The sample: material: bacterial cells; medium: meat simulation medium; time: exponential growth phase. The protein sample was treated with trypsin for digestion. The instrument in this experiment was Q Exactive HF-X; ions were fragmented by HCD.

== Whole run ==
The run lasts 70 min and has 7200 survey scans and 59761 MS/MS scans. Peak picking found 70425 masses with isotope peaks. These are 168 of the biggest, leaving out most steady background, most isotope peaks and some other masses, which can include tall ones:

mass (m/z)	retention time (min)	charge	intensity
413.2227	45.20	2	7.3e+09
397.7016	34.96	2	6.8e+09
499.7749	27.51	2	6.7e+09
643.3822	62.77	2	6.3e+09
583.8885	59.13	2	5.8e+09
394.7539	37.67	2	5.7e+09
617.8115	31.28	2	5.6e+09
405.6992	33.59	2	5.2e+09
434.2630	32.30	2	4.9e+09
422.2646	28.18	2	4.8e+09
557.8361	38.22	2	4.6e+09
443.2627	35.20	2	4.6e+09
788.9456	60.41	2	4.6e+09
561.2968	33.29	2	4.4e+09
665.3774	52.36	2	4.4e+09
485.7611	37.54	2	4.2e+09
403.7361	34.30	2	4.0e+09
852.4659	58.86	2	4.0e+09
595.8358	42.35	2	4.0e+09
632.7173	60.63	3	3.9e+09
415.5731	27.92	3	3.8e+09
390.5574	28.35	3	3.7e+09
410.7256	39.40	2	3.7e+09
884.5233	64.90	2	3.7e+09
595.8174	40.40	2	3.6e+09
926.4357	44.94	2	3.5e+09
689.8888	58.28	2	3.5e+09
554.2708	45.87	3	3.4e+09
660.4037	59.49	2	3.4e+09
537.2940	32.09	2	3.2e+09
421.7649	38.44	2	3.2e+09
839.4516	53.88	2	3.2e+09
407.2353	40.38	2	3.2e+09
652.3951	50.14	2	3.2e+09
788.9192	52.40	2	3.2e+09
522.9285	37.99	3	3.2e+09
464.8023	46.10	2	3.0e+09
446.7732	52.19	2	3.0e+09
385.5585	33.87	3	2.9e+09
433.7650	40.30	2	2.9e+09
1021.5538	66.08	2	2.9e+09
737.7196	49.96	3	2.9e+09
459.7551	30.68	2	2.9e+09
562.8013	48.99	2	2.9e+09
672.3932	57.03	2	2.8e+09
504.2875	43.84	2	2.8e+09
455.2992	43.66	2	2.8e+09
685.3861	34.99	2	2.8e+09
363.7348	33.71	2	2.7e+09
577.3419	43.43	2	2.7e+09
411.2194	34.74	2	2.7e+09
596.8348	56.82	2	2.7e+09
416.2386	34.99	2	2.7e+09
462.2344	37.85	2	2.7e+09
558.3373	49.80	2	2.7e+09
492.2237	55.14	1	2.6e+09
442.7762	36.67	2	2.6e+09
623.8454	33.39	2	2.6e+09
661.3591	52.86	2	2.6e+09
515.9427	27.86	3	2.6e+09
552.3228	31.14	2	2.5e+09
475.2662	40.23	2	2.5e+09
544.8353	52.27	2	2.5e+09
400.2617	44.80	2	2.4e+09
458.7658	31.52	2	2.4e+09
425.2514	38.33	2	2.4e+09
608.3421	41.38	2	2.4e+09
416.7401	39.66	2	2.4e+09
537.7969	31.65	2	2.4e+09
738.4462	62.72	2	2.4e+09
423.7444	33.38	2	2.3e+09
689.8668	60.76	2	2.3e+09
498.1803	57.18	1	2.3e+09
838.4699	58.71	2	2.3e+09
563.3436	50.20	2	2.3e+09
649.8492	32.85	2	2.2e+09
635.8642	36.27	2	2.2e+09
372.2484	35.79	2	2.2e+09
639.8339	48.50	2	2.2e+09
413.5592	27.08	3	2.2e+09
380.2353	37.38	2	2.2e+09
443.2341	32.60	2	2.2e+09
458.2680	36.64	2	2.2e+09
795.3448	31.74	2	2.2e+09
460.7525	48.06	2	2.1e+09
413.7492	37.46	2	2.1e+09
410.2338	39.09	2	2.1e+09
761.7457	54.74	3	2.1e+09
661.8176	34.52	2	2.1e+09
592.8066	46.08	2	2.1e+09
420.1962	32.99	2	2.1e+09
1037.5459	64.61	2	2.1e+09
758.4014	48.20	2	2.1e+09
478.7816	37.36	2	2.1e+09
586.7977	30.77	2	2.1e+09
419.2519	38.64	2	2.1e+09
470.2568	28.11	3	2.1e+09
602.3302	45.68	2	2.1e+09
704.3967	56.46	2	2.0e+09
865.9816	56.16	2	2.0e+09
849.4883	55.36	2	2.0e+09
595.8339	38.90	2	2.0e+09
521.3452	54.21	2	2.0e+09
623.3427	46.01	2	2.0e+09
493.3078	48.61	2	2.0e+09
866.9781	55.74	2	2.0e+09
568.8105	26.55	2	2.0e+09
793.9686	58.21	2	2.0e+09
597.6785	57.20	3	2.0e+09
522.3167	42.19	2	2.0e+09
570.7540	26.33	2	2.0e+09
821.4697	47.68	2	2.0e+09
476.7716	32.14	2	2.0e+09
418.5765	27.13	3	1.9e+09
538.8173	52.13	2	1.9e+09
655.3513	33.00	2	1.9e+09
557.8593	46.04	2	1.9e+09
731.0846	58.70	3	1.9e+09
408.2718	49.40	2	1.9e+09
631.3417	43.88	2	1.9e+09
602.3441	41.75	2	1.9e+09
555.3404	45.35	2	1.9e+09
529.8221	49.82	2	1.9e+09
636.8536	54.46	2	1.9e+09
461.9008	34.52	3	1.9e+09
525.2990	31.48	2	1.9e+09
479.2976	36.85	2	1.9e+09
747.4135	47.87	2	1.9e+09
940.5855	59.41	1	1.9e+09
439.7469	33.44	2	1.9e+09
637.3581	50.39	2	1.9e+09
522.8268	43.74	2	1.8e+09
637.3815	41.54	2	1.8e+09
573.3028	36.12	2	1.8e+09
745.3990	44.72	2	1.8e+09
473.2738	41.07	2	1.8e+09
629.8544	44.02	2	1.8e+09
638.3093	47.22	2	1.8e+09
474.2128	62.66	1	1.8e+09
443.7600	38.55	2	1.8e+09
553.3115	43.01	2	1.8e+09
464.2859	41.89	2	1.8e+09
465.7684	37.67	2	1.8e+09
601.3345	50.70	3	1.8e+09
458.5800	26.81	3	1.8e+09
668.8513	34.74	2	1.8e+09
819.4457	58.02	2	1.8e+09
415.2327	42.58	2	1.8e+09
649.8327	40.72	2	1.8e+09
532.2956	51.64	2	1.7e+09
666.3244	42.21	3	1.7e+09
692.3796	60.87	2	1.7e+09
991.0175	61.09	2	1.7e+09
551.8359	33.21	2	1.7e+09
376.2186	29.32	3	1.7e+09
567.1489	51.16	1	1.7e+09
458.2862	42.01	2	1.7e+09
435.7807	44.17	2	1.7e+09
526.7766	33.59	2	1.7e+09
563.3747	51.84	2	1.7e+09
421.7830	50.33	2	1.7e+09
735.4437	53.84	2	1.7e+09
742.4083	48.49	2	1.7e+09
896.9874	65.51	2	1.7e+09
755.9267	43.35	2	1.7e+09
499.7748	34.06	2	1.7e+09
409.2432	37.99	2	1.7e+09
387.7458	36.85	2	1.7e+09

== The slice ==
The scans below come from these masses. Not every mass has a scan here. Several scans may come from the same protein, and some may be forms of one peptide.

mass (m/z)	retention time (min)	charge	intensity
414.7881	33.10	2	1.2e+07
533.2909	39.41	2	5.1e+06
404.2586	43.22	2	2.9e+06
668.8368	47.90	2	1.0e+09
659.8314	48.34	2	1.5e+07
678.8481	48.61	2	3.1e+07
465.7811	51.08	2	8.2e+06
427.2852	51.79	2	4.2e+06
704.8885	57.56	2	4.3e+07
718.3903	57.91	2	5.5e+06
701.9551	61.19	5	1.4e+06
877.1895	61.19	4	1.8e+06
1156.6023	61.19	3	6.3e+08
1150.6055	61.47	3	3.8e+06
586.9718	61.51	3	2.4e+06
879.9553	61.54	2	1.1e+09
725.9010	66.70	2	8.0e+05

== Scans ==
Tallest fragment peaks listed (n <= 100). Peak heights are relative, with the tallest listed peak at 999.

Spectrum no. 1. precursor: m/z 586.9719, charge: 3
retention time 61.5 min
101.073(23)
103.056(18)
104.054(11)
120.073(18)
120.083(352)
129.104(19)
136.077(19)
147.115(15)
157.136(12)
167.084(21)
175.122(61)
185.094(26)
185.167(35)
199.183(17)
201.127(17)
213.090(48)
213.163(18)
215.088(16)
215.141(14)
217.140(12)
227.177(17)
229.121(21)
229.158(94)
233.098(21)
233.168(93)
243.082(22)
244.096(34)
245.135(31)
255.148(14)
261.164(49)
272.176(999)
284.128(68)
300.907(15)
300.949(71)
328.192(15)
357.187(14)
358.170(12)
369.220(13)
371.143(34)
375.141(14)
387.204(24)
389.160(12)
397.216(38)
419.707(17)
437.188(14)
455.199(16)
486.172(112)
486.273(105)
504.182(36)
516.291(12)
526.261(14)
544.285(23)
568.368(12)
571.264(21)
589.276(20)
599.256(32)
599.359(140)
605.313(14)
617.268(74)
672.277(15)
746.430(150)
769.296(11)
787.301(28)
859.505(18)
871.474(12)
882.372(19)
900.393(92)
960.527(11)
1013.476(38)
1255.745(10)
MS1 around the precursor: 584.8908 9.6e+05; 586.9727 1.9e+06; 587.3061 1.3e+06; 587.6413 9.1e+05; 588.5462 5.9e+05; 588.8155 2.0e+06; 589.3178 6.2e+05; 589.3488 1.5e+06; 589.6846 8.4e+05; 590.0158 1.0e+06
Leading candidate: EMQDIPDALFIVDPR (prob. 99%)
Ion assignments: 101.073: imm. Q | 104.054: imm. M | 120.083: imm. F | 175.122: y1 | 185.094: int PD-CO | 185.167: int IV-CO | 201.127: int DI-CO | 213.090: int PD | 213.163: int IV | 229.121: int DI | 233.098: a2 | 233.168: int LF-CO | 243.082: b2-H2O | 244.096: int QD | 255.148: y2-NH3 | 261.164: int LF | 272.176: y2 | 284.128: int PDA | 328.192: int IVD | 371.143: b3-H2O | 375.141: int MQD | 387.204: y3 | 397.216: int IPDA | 486.172: b4-H2O | 486.273: y4 | 504.182: b4 | 544.285: int PDALF | 589.276: a5 | 599.256: b5-H2O | 599.359: y5 | 617.268: b5 | 746.430: y6 | 882.372: b8-H2O | 900.393: b8 | 1013.476: b9

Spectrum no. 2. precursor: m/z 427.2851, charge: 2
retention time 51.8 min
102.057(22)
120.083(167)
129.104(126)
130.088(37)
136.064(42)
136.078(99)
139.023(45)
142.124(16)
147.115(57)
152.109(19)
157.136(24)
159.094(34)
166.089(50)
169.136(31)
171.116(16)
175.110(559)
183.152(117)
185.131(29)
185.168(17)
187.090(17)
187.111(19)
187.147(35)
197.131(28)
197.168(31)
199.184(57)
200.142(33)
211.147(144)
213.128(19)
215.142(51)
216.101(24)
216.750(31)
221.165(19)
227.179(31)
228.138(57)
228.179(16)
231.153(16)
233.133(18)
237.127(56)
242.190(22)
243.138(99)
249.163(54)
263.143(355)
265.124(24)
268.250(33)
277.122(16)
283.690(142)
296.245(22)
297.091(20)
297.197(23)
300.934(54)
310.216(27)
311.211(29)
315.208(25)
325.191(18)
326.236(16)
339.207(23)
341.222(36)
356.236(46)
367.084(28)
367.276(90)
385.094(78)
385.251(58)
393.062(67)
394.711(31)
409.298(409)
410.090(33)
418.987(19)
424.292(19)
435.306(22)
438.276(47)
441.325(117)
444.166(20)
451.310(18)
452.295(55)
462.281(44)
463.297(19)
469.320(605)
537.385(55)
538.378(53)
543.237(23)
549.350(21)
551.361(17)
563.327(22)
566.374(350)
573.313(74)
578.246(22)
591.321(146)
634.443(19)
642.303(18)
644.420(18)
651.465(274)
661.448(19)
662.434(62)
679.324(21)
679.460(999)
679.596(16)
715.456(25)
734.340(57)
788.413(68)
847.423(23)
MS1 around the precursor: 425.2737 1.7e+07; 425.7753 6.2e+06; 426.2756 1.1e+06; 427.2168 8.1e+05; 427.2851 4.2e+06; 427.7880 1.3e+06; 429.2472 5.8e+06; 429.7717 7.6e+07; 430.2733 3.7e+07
Leading candidate: KLNIPIVG (prob. 95%)
Ion assignments: 175.110: y2 | 242.190: b2 | 283.690: b5^2+ | 310.216: int PIV | 325.191: int NIP | 339.207: b3-NH3 | 341.222: int LNI | 356.236: b3 | 385.251: y4 | 438.276: int LNIP | 441.325: a4 | 451.310: b4-H2O | 452.295: b4-NH3 | 469.320: b4 | 538.378: a5 | 549.350: b5-NH3 | 566.374: b5 | 651.465: a6 | 661.448: b6-H2O | 662.434: b6-NH3 | 679.460: b6

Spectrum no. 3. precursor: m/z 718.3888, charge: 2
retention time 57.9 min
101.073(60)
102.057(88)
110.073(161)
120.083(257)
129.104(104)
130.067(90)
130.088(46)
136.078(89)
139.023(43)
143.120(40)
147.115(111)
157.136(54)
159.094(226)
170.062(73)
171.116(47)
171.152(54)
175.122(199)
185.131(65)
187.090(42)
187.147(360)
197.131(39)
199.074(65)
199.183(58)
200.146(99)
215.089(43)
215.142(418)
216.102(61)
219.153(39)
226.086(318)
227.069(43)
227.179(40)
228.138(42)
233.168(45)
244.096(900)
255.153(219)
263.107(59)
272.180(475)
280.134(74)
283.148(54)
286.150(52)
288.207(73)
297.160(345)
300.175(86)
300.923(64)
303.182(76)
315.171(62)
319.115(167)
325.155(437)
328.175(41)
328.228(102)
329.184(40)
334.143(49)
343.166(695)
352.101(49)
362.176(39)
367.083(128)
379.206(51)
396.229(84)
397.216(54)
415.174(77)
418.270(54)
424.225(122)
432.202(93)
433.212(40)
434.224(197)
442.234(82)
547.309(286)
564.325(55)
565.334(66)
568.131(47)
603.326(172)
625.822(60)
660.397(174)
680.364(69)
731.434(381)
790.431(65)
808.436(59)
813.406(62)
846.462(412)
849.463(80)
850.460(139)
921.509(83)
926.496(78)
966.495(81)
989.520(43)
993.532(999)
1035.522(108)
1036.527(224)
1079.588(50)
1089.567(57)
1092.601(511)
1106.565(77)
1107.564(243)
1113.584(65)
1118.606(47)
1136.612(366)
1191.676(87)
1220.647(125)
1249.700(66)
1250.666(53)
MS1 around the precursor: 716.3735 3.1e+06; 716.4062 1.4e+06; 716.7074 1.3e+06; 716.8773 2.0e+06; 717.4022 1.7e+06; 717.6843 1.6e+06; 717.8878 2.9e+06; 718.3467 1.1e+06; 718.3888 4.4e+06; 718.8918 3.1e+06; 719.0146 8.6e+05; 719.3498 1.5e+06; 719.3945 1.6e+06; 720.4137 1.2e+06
Leading candidate: WLGGTLT[Formyl]NFGTIK (prob. 35%)
Ion assignments: 120.083: imm. F | 129.104: y1-H2O | 130.088: y1-NH3 | 147.115: y1 | 159.094: imm. W | 272.180: a2 | 300.175: b2 | 418.270: y4 | 565.334: y5 | 790.431: y7-H2O | 808.436: y7 | 921.509: y8 | 1079.588: y10 | 1118.606: y11-H2O | 1136.612: y11 | 1249.700: y12

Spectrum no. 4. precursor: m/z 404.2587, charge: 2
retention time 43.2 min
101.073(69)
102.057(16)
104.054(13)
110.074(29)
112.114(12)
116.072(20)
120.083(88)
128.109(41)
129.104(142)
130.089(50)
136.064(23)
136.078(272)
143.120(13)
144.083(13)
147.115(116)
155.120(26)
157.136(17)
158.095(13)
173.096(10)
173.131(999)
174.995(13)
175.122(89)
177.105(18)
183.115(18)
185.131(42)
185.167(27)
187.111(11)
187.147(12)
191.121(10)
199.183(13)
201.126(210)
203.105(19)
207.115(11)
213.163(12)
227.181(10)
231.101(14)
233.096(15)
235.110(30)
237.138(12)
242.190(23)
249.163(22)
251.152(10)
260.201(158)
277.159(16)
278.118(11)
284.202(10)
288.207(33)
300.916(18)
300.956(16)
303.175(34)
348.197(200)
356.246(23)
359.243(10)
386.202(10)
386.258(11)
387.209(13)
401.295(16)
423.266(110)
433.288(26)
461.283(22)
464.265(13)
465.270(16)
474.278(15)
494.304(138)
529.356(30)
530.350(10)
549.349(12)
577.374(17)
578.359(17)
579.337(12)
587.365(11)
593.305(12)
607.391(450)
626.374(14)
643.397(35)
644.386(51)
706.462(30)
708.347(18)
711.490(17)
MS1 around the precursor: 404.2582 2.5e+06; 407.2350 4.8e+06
Leading candidate: TVIAYLK (prob. 99%)
Ion assignments: 129.104: y1-H2O | 130.089: y1-NH3 | 136.078: imm. Y | 147.115: y1 | 157.136: int IA-CO | 173.131: a2 | 183.115: b2-H2O | 185.131: int IA | 185.167: int VI-CO | 201.126: b2 | 207.115: int AY-CO | 213.163: int VI | 235.110: int AY | 242.190: y2-H2O | 249.163: int YL-CO | 260.201: y2 | 277.159: int YL | 284.202: int VIA | 348.197: int IAY | 423.266: y3 | 461.283: int IAYL | 494.304: y4 | 607.391: y5 | 643.397: b6-H2O | 706.462: y6

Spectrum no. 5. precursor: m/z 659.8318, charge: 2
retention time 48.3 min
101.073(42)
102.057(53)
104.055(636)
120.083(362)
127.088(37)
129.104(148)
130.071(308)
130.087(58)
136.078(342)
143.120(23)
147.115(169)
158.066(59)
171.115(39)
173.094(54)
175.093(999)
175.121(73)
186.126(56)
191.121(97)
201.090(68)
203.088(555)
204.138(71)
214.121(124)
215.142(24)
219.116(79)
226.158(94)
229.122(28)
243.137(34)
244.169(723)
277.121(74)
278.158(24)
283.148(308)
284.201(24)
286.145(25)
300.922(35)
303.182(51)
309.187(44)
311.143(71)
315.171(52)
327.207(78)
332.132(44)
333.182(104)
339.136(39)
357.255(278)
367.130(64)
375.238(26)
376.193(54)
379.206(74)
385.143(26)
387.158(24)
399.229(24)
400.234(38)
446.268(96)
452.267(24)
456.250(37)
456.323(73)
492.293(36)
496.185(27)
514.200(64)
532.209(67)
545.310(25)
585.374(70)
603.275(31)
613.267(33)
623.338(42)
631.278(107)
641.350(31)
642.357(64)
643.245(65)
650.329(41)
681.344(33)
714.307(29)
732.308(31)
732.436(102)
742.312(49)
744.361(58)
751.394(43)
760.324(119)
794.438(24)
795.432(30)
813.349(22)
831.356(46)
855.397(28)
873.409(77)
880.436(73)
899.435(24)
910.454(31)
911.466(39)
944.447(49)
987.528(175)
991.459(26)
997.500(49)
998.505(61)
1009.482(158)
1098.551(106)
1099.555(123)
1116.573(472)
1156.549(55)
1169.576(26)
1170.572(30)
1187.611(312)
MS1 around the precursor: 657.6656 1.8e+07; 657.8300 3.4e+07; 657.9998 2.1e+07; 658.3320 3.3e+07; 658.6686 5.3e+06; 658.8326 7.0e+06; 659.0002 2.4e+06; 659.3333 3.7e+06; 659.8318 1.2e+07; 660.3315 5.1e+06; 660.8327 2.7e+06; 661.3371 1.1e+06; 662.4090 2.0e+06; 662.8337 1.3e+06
Leading candidate: MAED[Dehydrated]GTFEVLPK (prob. 50%); or MAEDGT[Dehydrated]FEVLPK (prob. 40%)
Too few site-determining ions to place the modification firmly.
Ion assignments (first sequence): 102.057: imm. E | 104.055: imm. M | 120.083: imm. F | 129.104: y1-H2O | 130.087: y1-NH3 | 147.115: y1 | 173.094: int AE-CO | 175.093: a2 | 201.090: int AE | 203.088: b2 | 226.158: y2-H2O | 229.122: int EV | 244.169: y2 | 277.121: int FE | 332.132: b3 | 357.255: y3 | 376.193: int FEV | 385.143: int ED[Dehydrated]GT | 456.323: y4 | 585.374: y5 | 732.436: y6 | 987.528: y9 | 1099.555: y10-NH3 | 1116.573: y10 | 1187.611: y11

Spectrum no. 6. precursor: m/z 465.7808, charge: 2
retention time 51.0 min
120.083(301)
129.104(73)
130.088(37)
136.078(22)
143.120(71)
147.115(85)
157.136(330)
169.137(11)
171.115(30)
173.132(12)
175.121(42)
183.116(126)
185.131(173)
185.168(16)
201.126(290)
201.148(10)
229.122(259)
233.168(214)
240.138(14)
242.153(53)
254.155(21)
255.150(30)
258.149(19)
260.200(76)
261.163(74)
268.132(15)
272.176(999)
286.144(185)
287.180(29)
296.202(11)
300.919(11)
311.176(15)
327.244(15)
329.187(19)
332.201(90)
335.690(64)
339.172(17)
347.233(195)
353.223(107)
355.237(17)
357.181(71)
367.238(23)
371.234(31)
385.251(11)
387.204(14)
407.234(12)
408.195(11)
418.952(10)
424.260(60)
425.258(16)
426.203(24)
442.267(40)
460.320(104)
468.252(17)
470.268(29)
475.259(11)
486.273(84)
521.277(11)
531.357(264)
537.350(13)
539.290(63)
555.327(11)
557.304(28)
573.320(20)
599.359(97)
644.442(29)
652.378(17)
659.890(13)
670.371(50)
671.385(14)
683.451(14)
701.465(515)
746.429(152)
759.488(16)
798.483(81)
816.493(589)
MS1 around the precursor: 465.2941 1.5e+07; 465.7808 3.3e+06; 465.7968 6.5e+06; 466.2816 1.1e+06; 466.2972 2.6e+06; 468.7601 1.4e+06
Compared with scan 1, the neutral mass is about 828.35 Da lighter. The peaks in common include scan 1's y1, y2, y3, y4, y5 and y6. Moved by the same mass: that scan's b9 to 185.131 (b2 here).
Leading candidate: ALFIVDPR (prob. 99%)
Ion assignments: 120.083: imm. F | 157.136: a2 | 175.121: y1 | 185.131: b2 | 255.150: y2-NH3 | 272.176: y2 | 332.201: b3 | 387.204: y3 | 475.259: int FIVD | 486.273: y4 | 599.359: y5 | 746.429: y6

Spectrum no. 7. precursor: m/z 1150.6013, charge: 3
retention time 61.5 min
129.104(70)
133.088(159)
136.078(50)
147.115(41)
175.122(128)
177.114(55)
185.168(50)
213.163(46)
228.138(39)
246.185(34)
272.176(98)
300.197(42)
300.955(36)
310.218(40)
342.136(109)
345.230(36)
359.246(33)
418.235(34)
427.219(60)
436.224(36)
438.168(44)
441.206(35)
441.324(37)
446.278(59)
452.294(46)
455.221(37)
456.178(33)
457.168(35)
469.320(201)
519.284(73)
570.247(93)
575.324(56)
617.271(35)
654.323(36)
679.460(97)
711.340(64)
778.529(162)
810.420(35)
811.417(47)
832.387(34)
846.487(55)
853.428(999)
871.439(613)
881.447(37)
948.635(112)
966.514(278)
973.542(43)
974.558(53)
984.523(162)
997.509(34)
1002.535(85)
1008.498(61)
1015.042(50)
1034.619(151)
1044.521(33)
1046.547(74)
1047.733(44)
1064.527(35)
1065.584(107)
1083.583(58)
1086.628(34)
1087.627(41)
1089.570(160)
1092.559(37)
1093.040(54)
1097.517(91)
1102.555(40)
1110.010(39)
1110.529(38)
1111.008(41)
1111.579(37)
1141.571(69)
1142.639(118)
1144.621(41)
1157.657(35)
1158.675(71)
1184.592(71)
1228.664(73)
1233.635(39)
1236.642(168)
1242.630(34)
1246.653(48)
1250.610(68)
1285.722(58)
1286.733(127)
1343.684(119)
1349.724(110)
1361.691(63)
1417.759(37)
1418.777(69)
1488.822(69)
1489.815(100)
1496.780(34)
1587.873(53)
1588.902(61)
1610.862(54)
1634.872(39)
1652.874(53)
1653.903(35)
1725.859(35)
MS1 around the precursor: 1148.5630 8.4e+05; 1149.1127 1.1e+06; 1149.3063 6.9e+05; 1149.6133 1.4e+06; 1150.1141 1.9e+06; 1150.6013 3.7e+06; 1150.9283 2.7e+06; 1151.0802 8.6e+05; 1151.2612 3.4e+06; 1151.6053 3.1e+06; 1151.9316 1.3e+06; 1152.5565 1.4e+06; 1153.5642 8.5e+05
Leading candidate: KLNIPIVGIVDTNC[Carbamidomethyl]DPDEID[Dehydrated]YVIPANDDAIR (prob. 10%); or KLNIPIVGIVDTNC[Carbamidomethyl]DPD[Dehydrated]EIDYVIPANDDAIR (prob. 5%); or KLNIPIVGIVD[Dehydrated]TNC[Carbamidomethyl]DPDEIDYVIPANDDAIR (prob. 5%); or KLNIPIVGIVDTNC[Carbamidomethyl]D[Dehydrated]PDEIDYVIPANDDAIR (prob. 5%)
Too few site-determining ions to place the modification firmly.
Ion assignments (first sequence): 136.078: imm. Y | 175.122: y1 | 185.168: int IV-CO | 213.163: int IV | 228.138: int LN | 310.218: int PIV | 342.136: int PDE | 359.246: y3 | 427.219: y8-H2O^2+ | 436.224: y8^2+ | 441.324: a4 | 452.294: b4-NH3 | 455.221: int PDEI | 469.320: b4 | 679.460: b6 | 778.529: b7 | 853.428: y8-H2O | 871.439: y8 | 948.635: b9 | 966.514: y9-H2O | 984.523: y9 | 997.509: b18^2+ | 1065.584: y10-H2O | 1083.583: y10 | 1102.555: b20^2+ | 1228.664: y11-H2O | 1233.635: b22^2+ | 1246.653: y11 | 1343.684: y12 | 1634.872: b15-H2O | 1652.874: b15

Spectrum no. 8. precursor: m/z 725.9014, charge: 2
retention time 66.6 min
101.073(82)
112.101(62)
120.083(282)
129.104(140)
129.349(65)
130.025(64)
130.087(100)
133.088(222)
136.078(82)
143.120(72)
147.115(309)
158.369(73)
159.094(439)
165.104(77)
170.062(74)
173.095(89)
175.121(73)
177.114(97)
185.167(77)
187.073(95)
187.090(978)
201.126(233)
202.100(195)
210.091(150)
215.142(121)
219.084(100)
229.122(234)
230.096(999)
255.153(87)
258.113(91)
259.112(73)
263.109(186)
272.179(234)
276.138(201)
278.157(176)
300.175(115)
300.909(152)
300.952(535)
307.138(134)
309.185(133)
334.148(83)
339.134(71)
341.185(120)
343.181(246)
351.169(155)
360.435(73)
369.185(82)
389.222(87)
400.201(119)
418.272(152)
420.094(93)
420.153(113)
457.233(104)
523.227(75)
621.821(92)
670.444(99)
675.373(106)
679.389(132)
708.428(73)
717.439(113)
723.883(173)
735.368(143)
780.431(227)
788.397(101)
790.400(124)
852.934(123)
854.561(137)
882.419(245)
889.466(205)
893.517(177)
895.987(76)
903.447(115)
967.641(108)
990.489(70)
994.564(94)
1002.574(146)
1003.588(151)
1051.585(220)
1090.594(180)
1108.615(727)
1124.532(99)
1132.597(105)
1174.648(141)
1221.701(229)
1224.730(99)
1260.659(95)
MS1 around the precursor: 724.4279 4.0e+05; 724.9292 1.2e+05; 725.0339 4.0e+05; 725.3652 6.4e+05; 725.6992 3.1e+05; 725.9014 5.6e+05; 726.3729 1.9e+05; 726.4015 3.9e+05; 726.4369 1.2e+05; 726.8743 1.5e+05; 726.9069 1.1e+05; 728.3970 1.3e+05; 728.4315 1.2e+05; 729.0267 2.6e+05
Leading candidate: [Carbamyl]-WLGGTLTNFGTIK (prob. 85%)
Ion assignments: 120.083: imm. F | 129.104: y1-H2O | 130.087: y1-NH3 | 147.115: y1 | 159.094: imm. W | 202.100: a1 | 230.096: b1 | 343.181: b2 | 400.201: b3 | 418.272: y4 | 457.233: b4 | 679.389: y6 | 780.431: y7 | 893.517: y8 | 994.564: y9 | 1051.585: y10 | 1090.594: y11-H2O | 1108.615: y11 | 1221.701: y12

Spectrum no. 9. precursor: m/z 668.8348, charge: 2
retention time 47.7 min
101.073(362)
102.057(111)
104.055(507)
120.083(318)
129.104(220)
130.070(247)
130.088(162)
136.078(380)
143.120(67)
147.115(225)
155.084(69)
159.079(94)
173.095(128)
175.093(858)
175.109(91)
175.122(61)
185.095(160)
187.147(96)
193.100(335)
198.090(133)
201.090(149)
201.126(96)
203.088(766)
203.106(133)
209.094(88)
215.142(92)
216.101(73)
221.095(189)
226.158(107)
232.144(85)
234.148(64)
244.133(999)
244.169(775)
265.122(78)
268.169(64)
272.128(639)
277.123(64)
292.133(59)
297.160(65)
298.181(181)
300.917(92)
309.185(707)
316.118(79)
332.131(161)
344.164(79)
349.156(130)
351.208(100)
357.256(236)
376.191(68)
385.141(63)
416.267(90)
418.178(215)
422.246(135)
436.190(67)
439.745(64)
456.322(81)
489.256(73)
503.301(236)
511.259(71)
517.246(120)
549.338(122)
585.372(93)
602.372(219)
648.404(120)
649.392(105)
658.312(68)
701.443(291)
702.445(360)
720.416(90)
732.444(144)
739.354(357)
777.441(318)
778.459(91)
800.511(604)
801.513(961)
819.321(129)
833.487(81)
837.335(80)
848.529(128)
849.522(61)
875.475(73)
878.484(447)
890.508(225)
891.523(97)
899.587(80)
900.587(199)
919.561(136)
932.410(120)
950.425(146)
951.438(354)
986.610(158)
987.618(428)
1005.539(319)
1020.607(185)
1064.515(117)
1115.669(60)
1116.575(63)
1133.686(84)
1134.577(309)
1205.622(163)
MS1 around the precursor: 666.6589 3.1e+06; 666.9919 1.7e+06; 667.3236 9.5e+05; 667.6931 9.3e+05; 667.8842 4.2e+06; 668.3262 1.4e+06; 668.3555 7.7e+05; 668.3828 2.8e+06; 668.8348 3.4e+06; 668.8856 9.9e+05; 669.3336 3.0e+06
Leading candidate: MAEDGTFEVLPK (prob. 99%)
Ion assignments: 102.057: imm. E | 104.055: imm. M | 120.083: imm. F | 129.104: y1-H2O | 130.088: y1-NH3 | 147.115: y1 | 175.093: a2 | 203.088: b2 | 226.158: y2-H2O | 244.169: y2 | 316.118: int AED | 332.131: b3 | 357.256: y3 | 376.191: int FEV | 456.322: y4 | 585.372: y5 | 732.444: y6 | 833.487: y7 | 890.508: y8 | 1005.539: y9 | 1116.575: y10-H2O | 1134.577: y10 | 1205.622: y11
Further peaks fit a co-eluting peptide: GYQSVVVVSAIGR/2 at m/z 667.88, with 175.122: y1 | 221.095: b2 | 232.144: y2 | 349.156: b3 | 416.267: y4 | 436.190: b4 | 503.301: y5 | 602.372: y6 | 701.443: y7 | 800.511: y8 | 986.610: y10

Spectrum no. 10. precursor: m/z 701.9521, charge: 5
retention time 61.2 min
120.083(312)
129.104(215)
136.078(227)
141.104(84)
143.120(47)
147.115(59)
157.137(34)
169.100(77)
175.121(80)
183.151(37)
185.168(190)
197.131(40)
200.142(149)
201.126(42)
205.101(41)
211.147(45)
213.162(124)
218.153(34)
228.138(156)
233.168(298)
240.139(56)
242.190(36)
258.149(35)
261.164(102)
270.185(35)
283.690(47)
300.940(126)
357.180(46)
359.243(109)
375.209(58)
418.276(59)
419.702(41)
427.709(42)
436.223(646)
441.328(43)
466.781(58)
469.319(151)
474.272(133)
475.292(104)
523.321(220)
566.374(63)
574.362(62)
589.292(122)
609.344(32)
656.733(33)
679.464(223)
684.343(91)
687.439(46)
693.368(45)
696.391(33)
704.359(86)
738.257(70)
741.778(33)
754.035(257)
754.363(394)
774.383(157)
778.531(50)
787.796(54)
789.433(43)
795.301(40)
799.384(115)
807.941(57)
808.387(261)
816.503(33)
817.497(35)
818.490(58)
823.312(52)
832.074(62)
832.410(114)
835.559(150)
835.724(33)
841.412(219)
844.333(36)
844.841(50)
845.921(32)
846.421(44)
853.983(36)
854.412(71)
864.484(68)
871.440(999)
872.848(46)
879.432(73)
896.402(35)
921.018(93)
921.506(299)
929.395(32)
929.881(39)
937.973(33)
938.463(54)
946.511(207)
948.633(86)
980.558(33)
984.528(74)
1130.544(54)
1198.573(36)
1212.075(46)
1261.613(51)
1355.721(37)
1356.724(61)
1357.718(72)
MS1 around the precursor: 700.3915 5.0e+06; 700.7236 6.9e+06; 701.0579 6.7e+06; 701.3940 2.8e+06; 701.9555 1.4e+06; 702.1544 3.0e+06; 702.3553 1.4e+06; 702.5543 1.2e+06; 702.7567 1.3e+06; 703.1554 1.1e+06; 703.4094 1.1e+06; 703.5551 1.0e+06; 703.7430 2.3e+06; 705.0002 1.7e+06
Compared with scan 2, the neutral mass is about 2652.17 Da heavier. Recurring here: scan 2's b2, b4, b5, b5^2+ and b6.
Leading candidate: KLNIPIVGIVDTNC[Carbamidomethyl]DPDEIDYVIPANDDAIR with a calcium ion in place of two protons (+37.947 Da); the site is not settled (prob. 90%)
Ion assignments: 136.078: imm. Y | 175.121: y1 | 242.190: b2 | 270.185: int IVG | 283.690: b5^2+ | 359.243: y3 | 418.276: b8^2+ | 427.709: y8-NH3^2+ | 436.223: y8^2+ | 469.319: b4 | 474.272: y4 | 566.374: b5 | 679.464: b6 | 774.383: y7 | 778.531: b7 | 835.559: b8 | 845.921: b15^2+ | 846.421: b15^2+ iso1 | 854.412: y8-NH3 | 871.440: y8 | 948.633: b9 | 984.528: y9 | 1130.544: b20^2+ | 1212.075: b21^2+ | 1261.613: b22^2+

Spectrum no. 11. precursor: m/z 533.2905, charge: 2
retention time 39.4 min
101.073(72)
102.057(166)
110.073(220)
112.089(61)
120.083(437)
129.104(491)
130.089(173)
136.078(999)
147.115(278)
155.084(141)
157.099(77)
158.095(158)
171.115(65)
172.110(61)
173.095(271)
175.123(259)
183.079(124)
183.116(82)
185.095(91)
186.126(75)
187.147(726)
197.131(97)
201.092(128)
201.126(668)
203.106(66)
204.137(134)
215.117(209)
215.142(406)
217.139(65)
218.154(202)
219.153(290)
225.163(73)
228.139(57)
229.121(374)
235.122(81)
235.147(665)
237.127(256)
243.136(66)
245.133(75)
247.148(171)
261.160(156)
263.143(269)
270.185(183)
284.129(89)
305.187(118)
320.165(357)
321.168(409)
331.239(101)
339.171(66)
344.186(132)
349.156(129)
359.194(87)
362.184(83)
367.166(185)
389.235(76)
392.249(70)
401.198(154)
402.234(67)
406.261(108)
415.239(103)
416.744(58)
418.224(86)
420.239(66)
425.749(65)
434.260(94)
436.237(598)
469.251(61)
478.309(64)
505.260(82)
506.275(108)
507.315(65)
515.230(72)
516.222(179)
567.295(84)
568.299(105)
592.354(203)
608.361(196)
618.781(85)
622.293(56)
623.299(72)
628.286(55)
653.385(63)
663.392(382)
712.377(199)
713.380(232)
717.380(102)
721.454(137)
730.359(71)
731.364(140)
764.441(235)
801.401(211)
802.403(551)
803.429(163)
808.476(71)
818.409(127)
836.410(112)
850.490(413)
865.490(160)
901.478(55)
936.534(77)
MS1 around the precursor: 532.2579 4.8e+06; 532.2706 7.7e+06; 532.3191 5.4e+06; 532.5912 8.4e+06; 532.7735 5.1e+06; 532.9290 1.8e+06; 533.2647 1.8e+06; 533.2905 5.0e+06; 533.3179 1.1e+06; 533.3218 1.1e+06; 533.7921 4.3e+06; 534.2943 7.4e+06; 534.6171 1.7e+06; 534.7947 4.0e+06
Leading candidate: EATTANFLAK (prob. 99%)
Ion assignments: 102.057: a1 | 120.083: imm. F | 129.104: y1-H2O | 130.089: y1-NH3 | 147.115: y1 | 173.095: a2 | 183.079: b2-H2O | 201.092: b2 | 201.126: y2-NH3 | 218.154: y2 | 284.129: b3-H2O | 331.239: y3 | 478.309: y4 | 592.354: y5 | 663.392: y6 | 764.441: y7 | 865.490: y8 | 936.534: y9

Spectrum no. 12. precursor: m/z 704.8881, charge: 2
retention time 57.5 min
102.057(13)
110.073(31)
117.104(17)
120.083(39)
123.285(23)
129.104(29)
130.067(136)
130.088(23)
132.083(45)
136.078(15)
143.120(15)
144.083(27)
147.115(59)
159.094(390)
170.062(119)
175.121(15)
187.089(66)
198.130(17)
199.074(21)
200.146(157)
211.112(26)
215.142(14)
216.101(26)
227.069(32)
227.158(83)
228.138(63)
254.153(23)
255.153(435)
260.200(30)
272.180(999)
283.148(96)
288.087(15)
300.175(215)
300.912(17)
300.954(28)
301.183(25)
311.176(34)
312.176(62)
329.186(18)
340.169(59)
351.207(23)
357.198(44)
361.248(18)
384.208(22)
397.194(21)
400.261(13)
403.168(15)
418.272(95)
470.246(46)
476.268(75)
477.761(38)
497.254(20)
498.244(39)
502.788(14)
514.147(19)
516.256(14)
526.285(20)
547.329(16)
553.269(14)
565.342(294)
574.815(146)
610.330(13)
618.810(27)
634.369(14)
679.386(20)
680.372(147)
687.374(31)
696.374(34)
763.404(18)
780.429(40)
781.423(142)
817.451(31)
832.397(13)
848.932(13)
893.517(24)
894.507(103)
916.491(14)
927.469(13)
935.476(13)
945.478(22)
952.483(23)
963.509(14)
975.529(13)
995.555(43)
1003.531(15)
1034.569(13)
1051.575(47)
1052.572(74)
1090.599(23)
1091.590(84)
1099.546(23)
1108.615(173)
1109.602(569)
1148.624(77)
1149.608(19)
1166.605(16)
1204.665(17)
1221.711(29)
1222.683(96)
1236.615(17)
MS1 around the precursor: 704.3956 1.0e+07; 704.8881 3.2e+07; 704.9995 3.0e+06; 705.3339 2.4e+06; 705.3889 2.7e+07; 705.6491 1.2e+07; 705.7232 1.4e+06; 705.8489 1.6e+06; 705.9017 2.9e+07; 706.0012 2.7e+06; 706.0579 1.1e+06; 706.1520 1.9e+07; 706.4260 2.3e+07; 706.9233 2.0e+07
Leading candidate: WLGGTLTN[Deamidated]FGTIK (prob. 99%)
Ion assignments: 120.083: imm. F | 129.104: y1-H2O | 130.088: y1-NH3 | 147.115: y1 | 159.094: imm. W | 215.142: int TL | 216.101: int GGT | 228.138: int LGG | 260.200: y2 | 272.180: a2 | 300.175: b2 | 329.186: int LGGT | 357.198: b3 | 361.248: y3 | 400.261: y4-H2O | 418.272: y4 | 497.254: b5-H2O | 547.329: y5-H2O | 565.342: y5 | 680.372: y6 | 696.374: parent-NH3^2+ | 763.404: y7-H2O | 781.423: y7 | 894.507: y8 | 995.555: y9 | 1034.569: y10-H2O | 1052.572: y10 | 1091.590: y11-H2O | 1109.602: y11 | 1204.665: y12-H2O | 1222.683: y12

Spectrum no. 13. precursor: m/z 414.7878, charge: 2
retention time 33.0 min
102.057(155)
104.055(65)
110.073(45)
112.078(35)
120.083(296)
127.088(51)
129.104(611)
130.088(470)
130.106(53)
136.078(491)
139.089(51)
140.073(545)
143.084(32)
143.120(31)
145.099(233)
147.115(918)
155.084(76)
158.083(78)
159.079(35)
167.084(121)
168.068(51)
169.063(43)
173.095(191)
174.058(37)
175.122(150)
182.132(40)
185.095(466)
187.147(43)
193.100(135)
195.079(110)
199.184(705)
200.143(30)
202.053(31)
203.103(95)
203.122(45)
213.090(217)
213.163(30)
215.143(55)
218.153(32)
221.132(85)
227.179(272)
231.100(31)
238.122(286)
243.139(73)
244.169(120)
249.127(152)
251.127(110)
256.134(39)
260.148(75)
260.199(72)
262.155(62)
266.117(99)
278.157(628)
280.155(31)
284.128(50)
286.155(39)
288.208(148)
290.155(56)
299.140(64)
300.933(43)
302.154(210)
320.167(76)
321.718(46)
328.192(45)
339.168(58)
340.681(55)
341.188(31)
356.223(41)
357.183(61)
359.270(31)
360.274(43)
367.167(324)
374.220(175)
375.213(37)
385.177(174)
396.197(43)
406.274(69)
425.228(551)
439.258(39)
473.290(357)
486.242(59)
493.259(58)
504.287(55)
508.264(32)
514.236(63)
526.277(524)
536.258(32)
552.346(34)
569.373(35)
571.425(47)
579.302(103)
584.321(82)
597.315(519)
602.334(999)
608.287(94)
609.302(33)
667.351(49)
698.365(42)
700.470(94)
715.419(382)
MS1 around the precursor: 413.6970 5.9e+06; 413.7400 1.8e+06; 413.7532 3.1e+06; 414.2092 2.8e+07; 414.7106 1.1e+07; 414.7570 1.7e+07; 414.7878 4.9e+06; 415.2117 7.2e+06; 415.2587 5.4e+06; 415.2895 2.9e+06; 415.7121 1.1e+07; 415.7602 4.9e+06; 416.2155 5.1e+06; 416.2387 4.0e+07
Leading candidate: KEVVLLK (prob. 85%)
Ion assignments: 102.057: imm. E | 129.104: y1-H2O | 130.088: y1-NH3 | 130.106: y1-H2O iso1 | 147.115: y1 | 260.199: y2 | 406.274: parent-NH3^2+ | 439.258: b4-NH3 | 552.346: b5-NH3 | 569.373: b5 | 571.425: y5 | 700.470: y6
Further peaks fit a co-eluting peptide: ILEVAQR/2 at m/z 414.76, with 175.122: y1 | 227.179: b2 | 356.223: b3 | 374.220: y3 | 473.290: y4 | 602.334: y5 | 715.419: y6

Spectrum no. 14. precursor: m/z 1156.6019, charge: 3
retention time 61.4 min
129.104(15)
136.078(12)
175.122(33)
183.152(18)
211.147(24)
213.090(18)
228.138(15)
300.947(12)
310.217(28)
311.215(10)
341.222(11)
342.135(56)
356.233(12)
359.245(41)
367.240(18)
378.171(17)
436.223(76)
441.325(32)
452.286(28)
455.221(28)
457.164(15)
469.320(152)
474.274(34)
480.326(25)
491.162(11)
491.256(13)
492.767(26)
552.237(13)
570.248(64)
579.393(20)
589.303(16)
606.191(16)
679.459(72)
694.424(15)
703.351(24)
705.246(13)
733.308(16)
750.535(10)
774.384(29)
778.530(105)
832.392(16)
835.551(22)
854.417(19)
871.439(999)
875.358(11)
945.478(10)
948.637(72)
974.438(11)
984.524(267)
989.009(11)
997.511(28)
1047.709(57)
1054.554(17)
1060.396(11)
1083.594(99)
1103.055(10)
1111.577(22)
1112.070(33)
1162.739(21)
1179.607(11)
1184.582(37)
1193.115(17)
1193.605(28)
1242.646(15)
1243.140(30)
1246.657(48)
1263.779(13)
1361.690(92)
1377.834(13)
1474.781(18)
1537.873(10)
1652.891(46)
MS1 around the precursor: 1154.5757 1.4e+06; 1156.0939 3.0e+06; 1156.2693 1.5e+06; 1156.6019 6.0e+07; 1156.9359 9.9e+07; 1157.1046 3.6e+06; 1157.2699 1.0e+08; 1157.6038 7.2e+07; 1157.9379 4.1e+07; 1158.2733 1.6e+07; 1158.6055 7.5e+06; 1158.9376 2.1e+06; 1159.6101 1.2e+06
Compared with scan 10, the neutral mass is about 37.94 Da lighter. The peaks in common include scan 10's b9, y1, y3, y4, y7, y8, y8^2+ and y9. Shifted by that mass, divided by the ion's charge: scan 10's b20^2+ to 1111.577, b22^2+ to 1242.646.
Leading candidate: KLNIPIVGIVDTNC[Carbamidomethyl]DPDEIDYVIPANDDAIR (prob. 99%)
Ion assignments: 136.078: imm. Y | 175.122: y1 | 183.152: int IP-CO | 211.147: int IP | 213.090: int DP | 228.138: int LN | 310.217: int PIV | 341.222: int LNI | 342.135: int PDE | 356.233: b3 | 359.245: y3 | 367.240: int PIVG | 378.171: int DYV | 436.223: y8^2+ | 441.325: a4 | 455.221: int PDEI | 457.164: int DPDE | 469.320: b4 | 474.274: y4 | 480.326: int PIVGI | 491.162: int DTNC[Carbamidomethyl] | 491.256: int IDYV | 492.767: y9^2+ | 570.248: int PDEID | 579.393: int PIVGIV | 589.303: y5 | 679.459: b6 | 703.351: y6 | 750.535: a7 | 774.384: y7 | 778.530: b7 | 835.551: b8 | 854.417: y8-NH3 | 871.439: y8 | 948.637: b9 | 984.524: y9 | 997.511: b18^2+ | 1047.709: b10 | 1083.594: y10 | 1103.055: b20-NH3^2+ | 1111.577: b20^2+ | 1112.070: b20^2+ iso1 | 1162.739: b11 | 1184.582: b21-NH3^2+ | 1242.646: b22^2+ | 1243.140: b22^2+ iso1 | 1246.657: y11 | 1263.779: b12 | 1361.690: y12 | 1377.834: b13 | 1474.781: y13 | 1537.873: b14 | 1652.891: b15

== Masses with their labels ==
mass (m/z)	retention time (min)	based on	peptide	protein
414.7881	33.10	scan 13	KEVVLLK	rpsB
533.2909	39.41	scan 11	EATTANFLAK	MBL fold metallo-hydrolase (A0A1D2LHJ4)
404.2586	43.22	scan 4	TVIAYLK	MBL fold metallo-hydrolase (A0A1D2LHJ4)
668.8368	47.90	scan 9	MAEDGTFEVLPK	rpsB
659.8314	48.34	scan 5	MAED[Dehydrated]GTFEVLPK (site uncertain)	rpsB
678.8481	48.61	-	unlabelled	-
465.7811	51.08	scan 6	ALFIVDPR	rpsB
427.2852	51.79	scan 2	KLNIPIVG	rpsB
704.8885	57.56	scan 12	WLGGTLTN[Deamidated]FGTIK	rpsB
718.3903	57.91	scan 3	WLGGTLT[Formyl]NFGTIK (only a guess)	rpsB, if the peptide is right
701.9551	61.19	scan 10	KLNIPIVGIVDTNC[Carbamidomethyl]DPDEIDYVIPANDDAIR and a calcium ion in place of two protons (+37.947 Da), position not fixed by the fragments	rpsB
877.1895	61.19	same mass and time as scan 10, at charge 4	KLNIPIVGIVDTNC[Carbamidomethyl]DPDEIDYVIPANDDAIR, carrying a calcium ion in place of two protons (+37.947 Da) at an undetermined site	rpsB
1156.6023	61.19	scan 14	KLNIPIVGIVDTNC[Carbamidomethyl]DPDEIDYVIPANDDAIR	rpsB
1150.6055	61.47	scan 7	KLNIPIVGIVDTNC[Carbamidomethyl]DPDEID[Dehydrated]YVIPANDDAIR (only a guess)	rpsB, if the peptide is right
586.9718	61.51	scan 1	EMQDIPDALFIVDPR	rpsB
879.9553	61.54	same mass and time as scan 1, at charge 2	EMQDIPDALFIVDPR	rpsB
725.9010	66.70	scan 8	[Carbamyl]-WLGGTLTNFGTIK	rpsB

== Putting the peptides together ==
- Scans 1, 2, 5, 6, 8, 9, 10, 12, 13 and 14: 7 peptides of Small ribosomal subunit protein uS2 (rpsB, A0A1D2K665). These scans cover residues 96-108, 120-138, 153-167 and 178-208 of its 243 residues. Scans 3 and 7 may belong here too.
- Scans 4 and 11: 2 peptides of MBL fold metallo-hydrolase (CNY62_11615, A0A1D2LHJ4). These scans cover residues 63-69 and 213-222 of its 279 residues.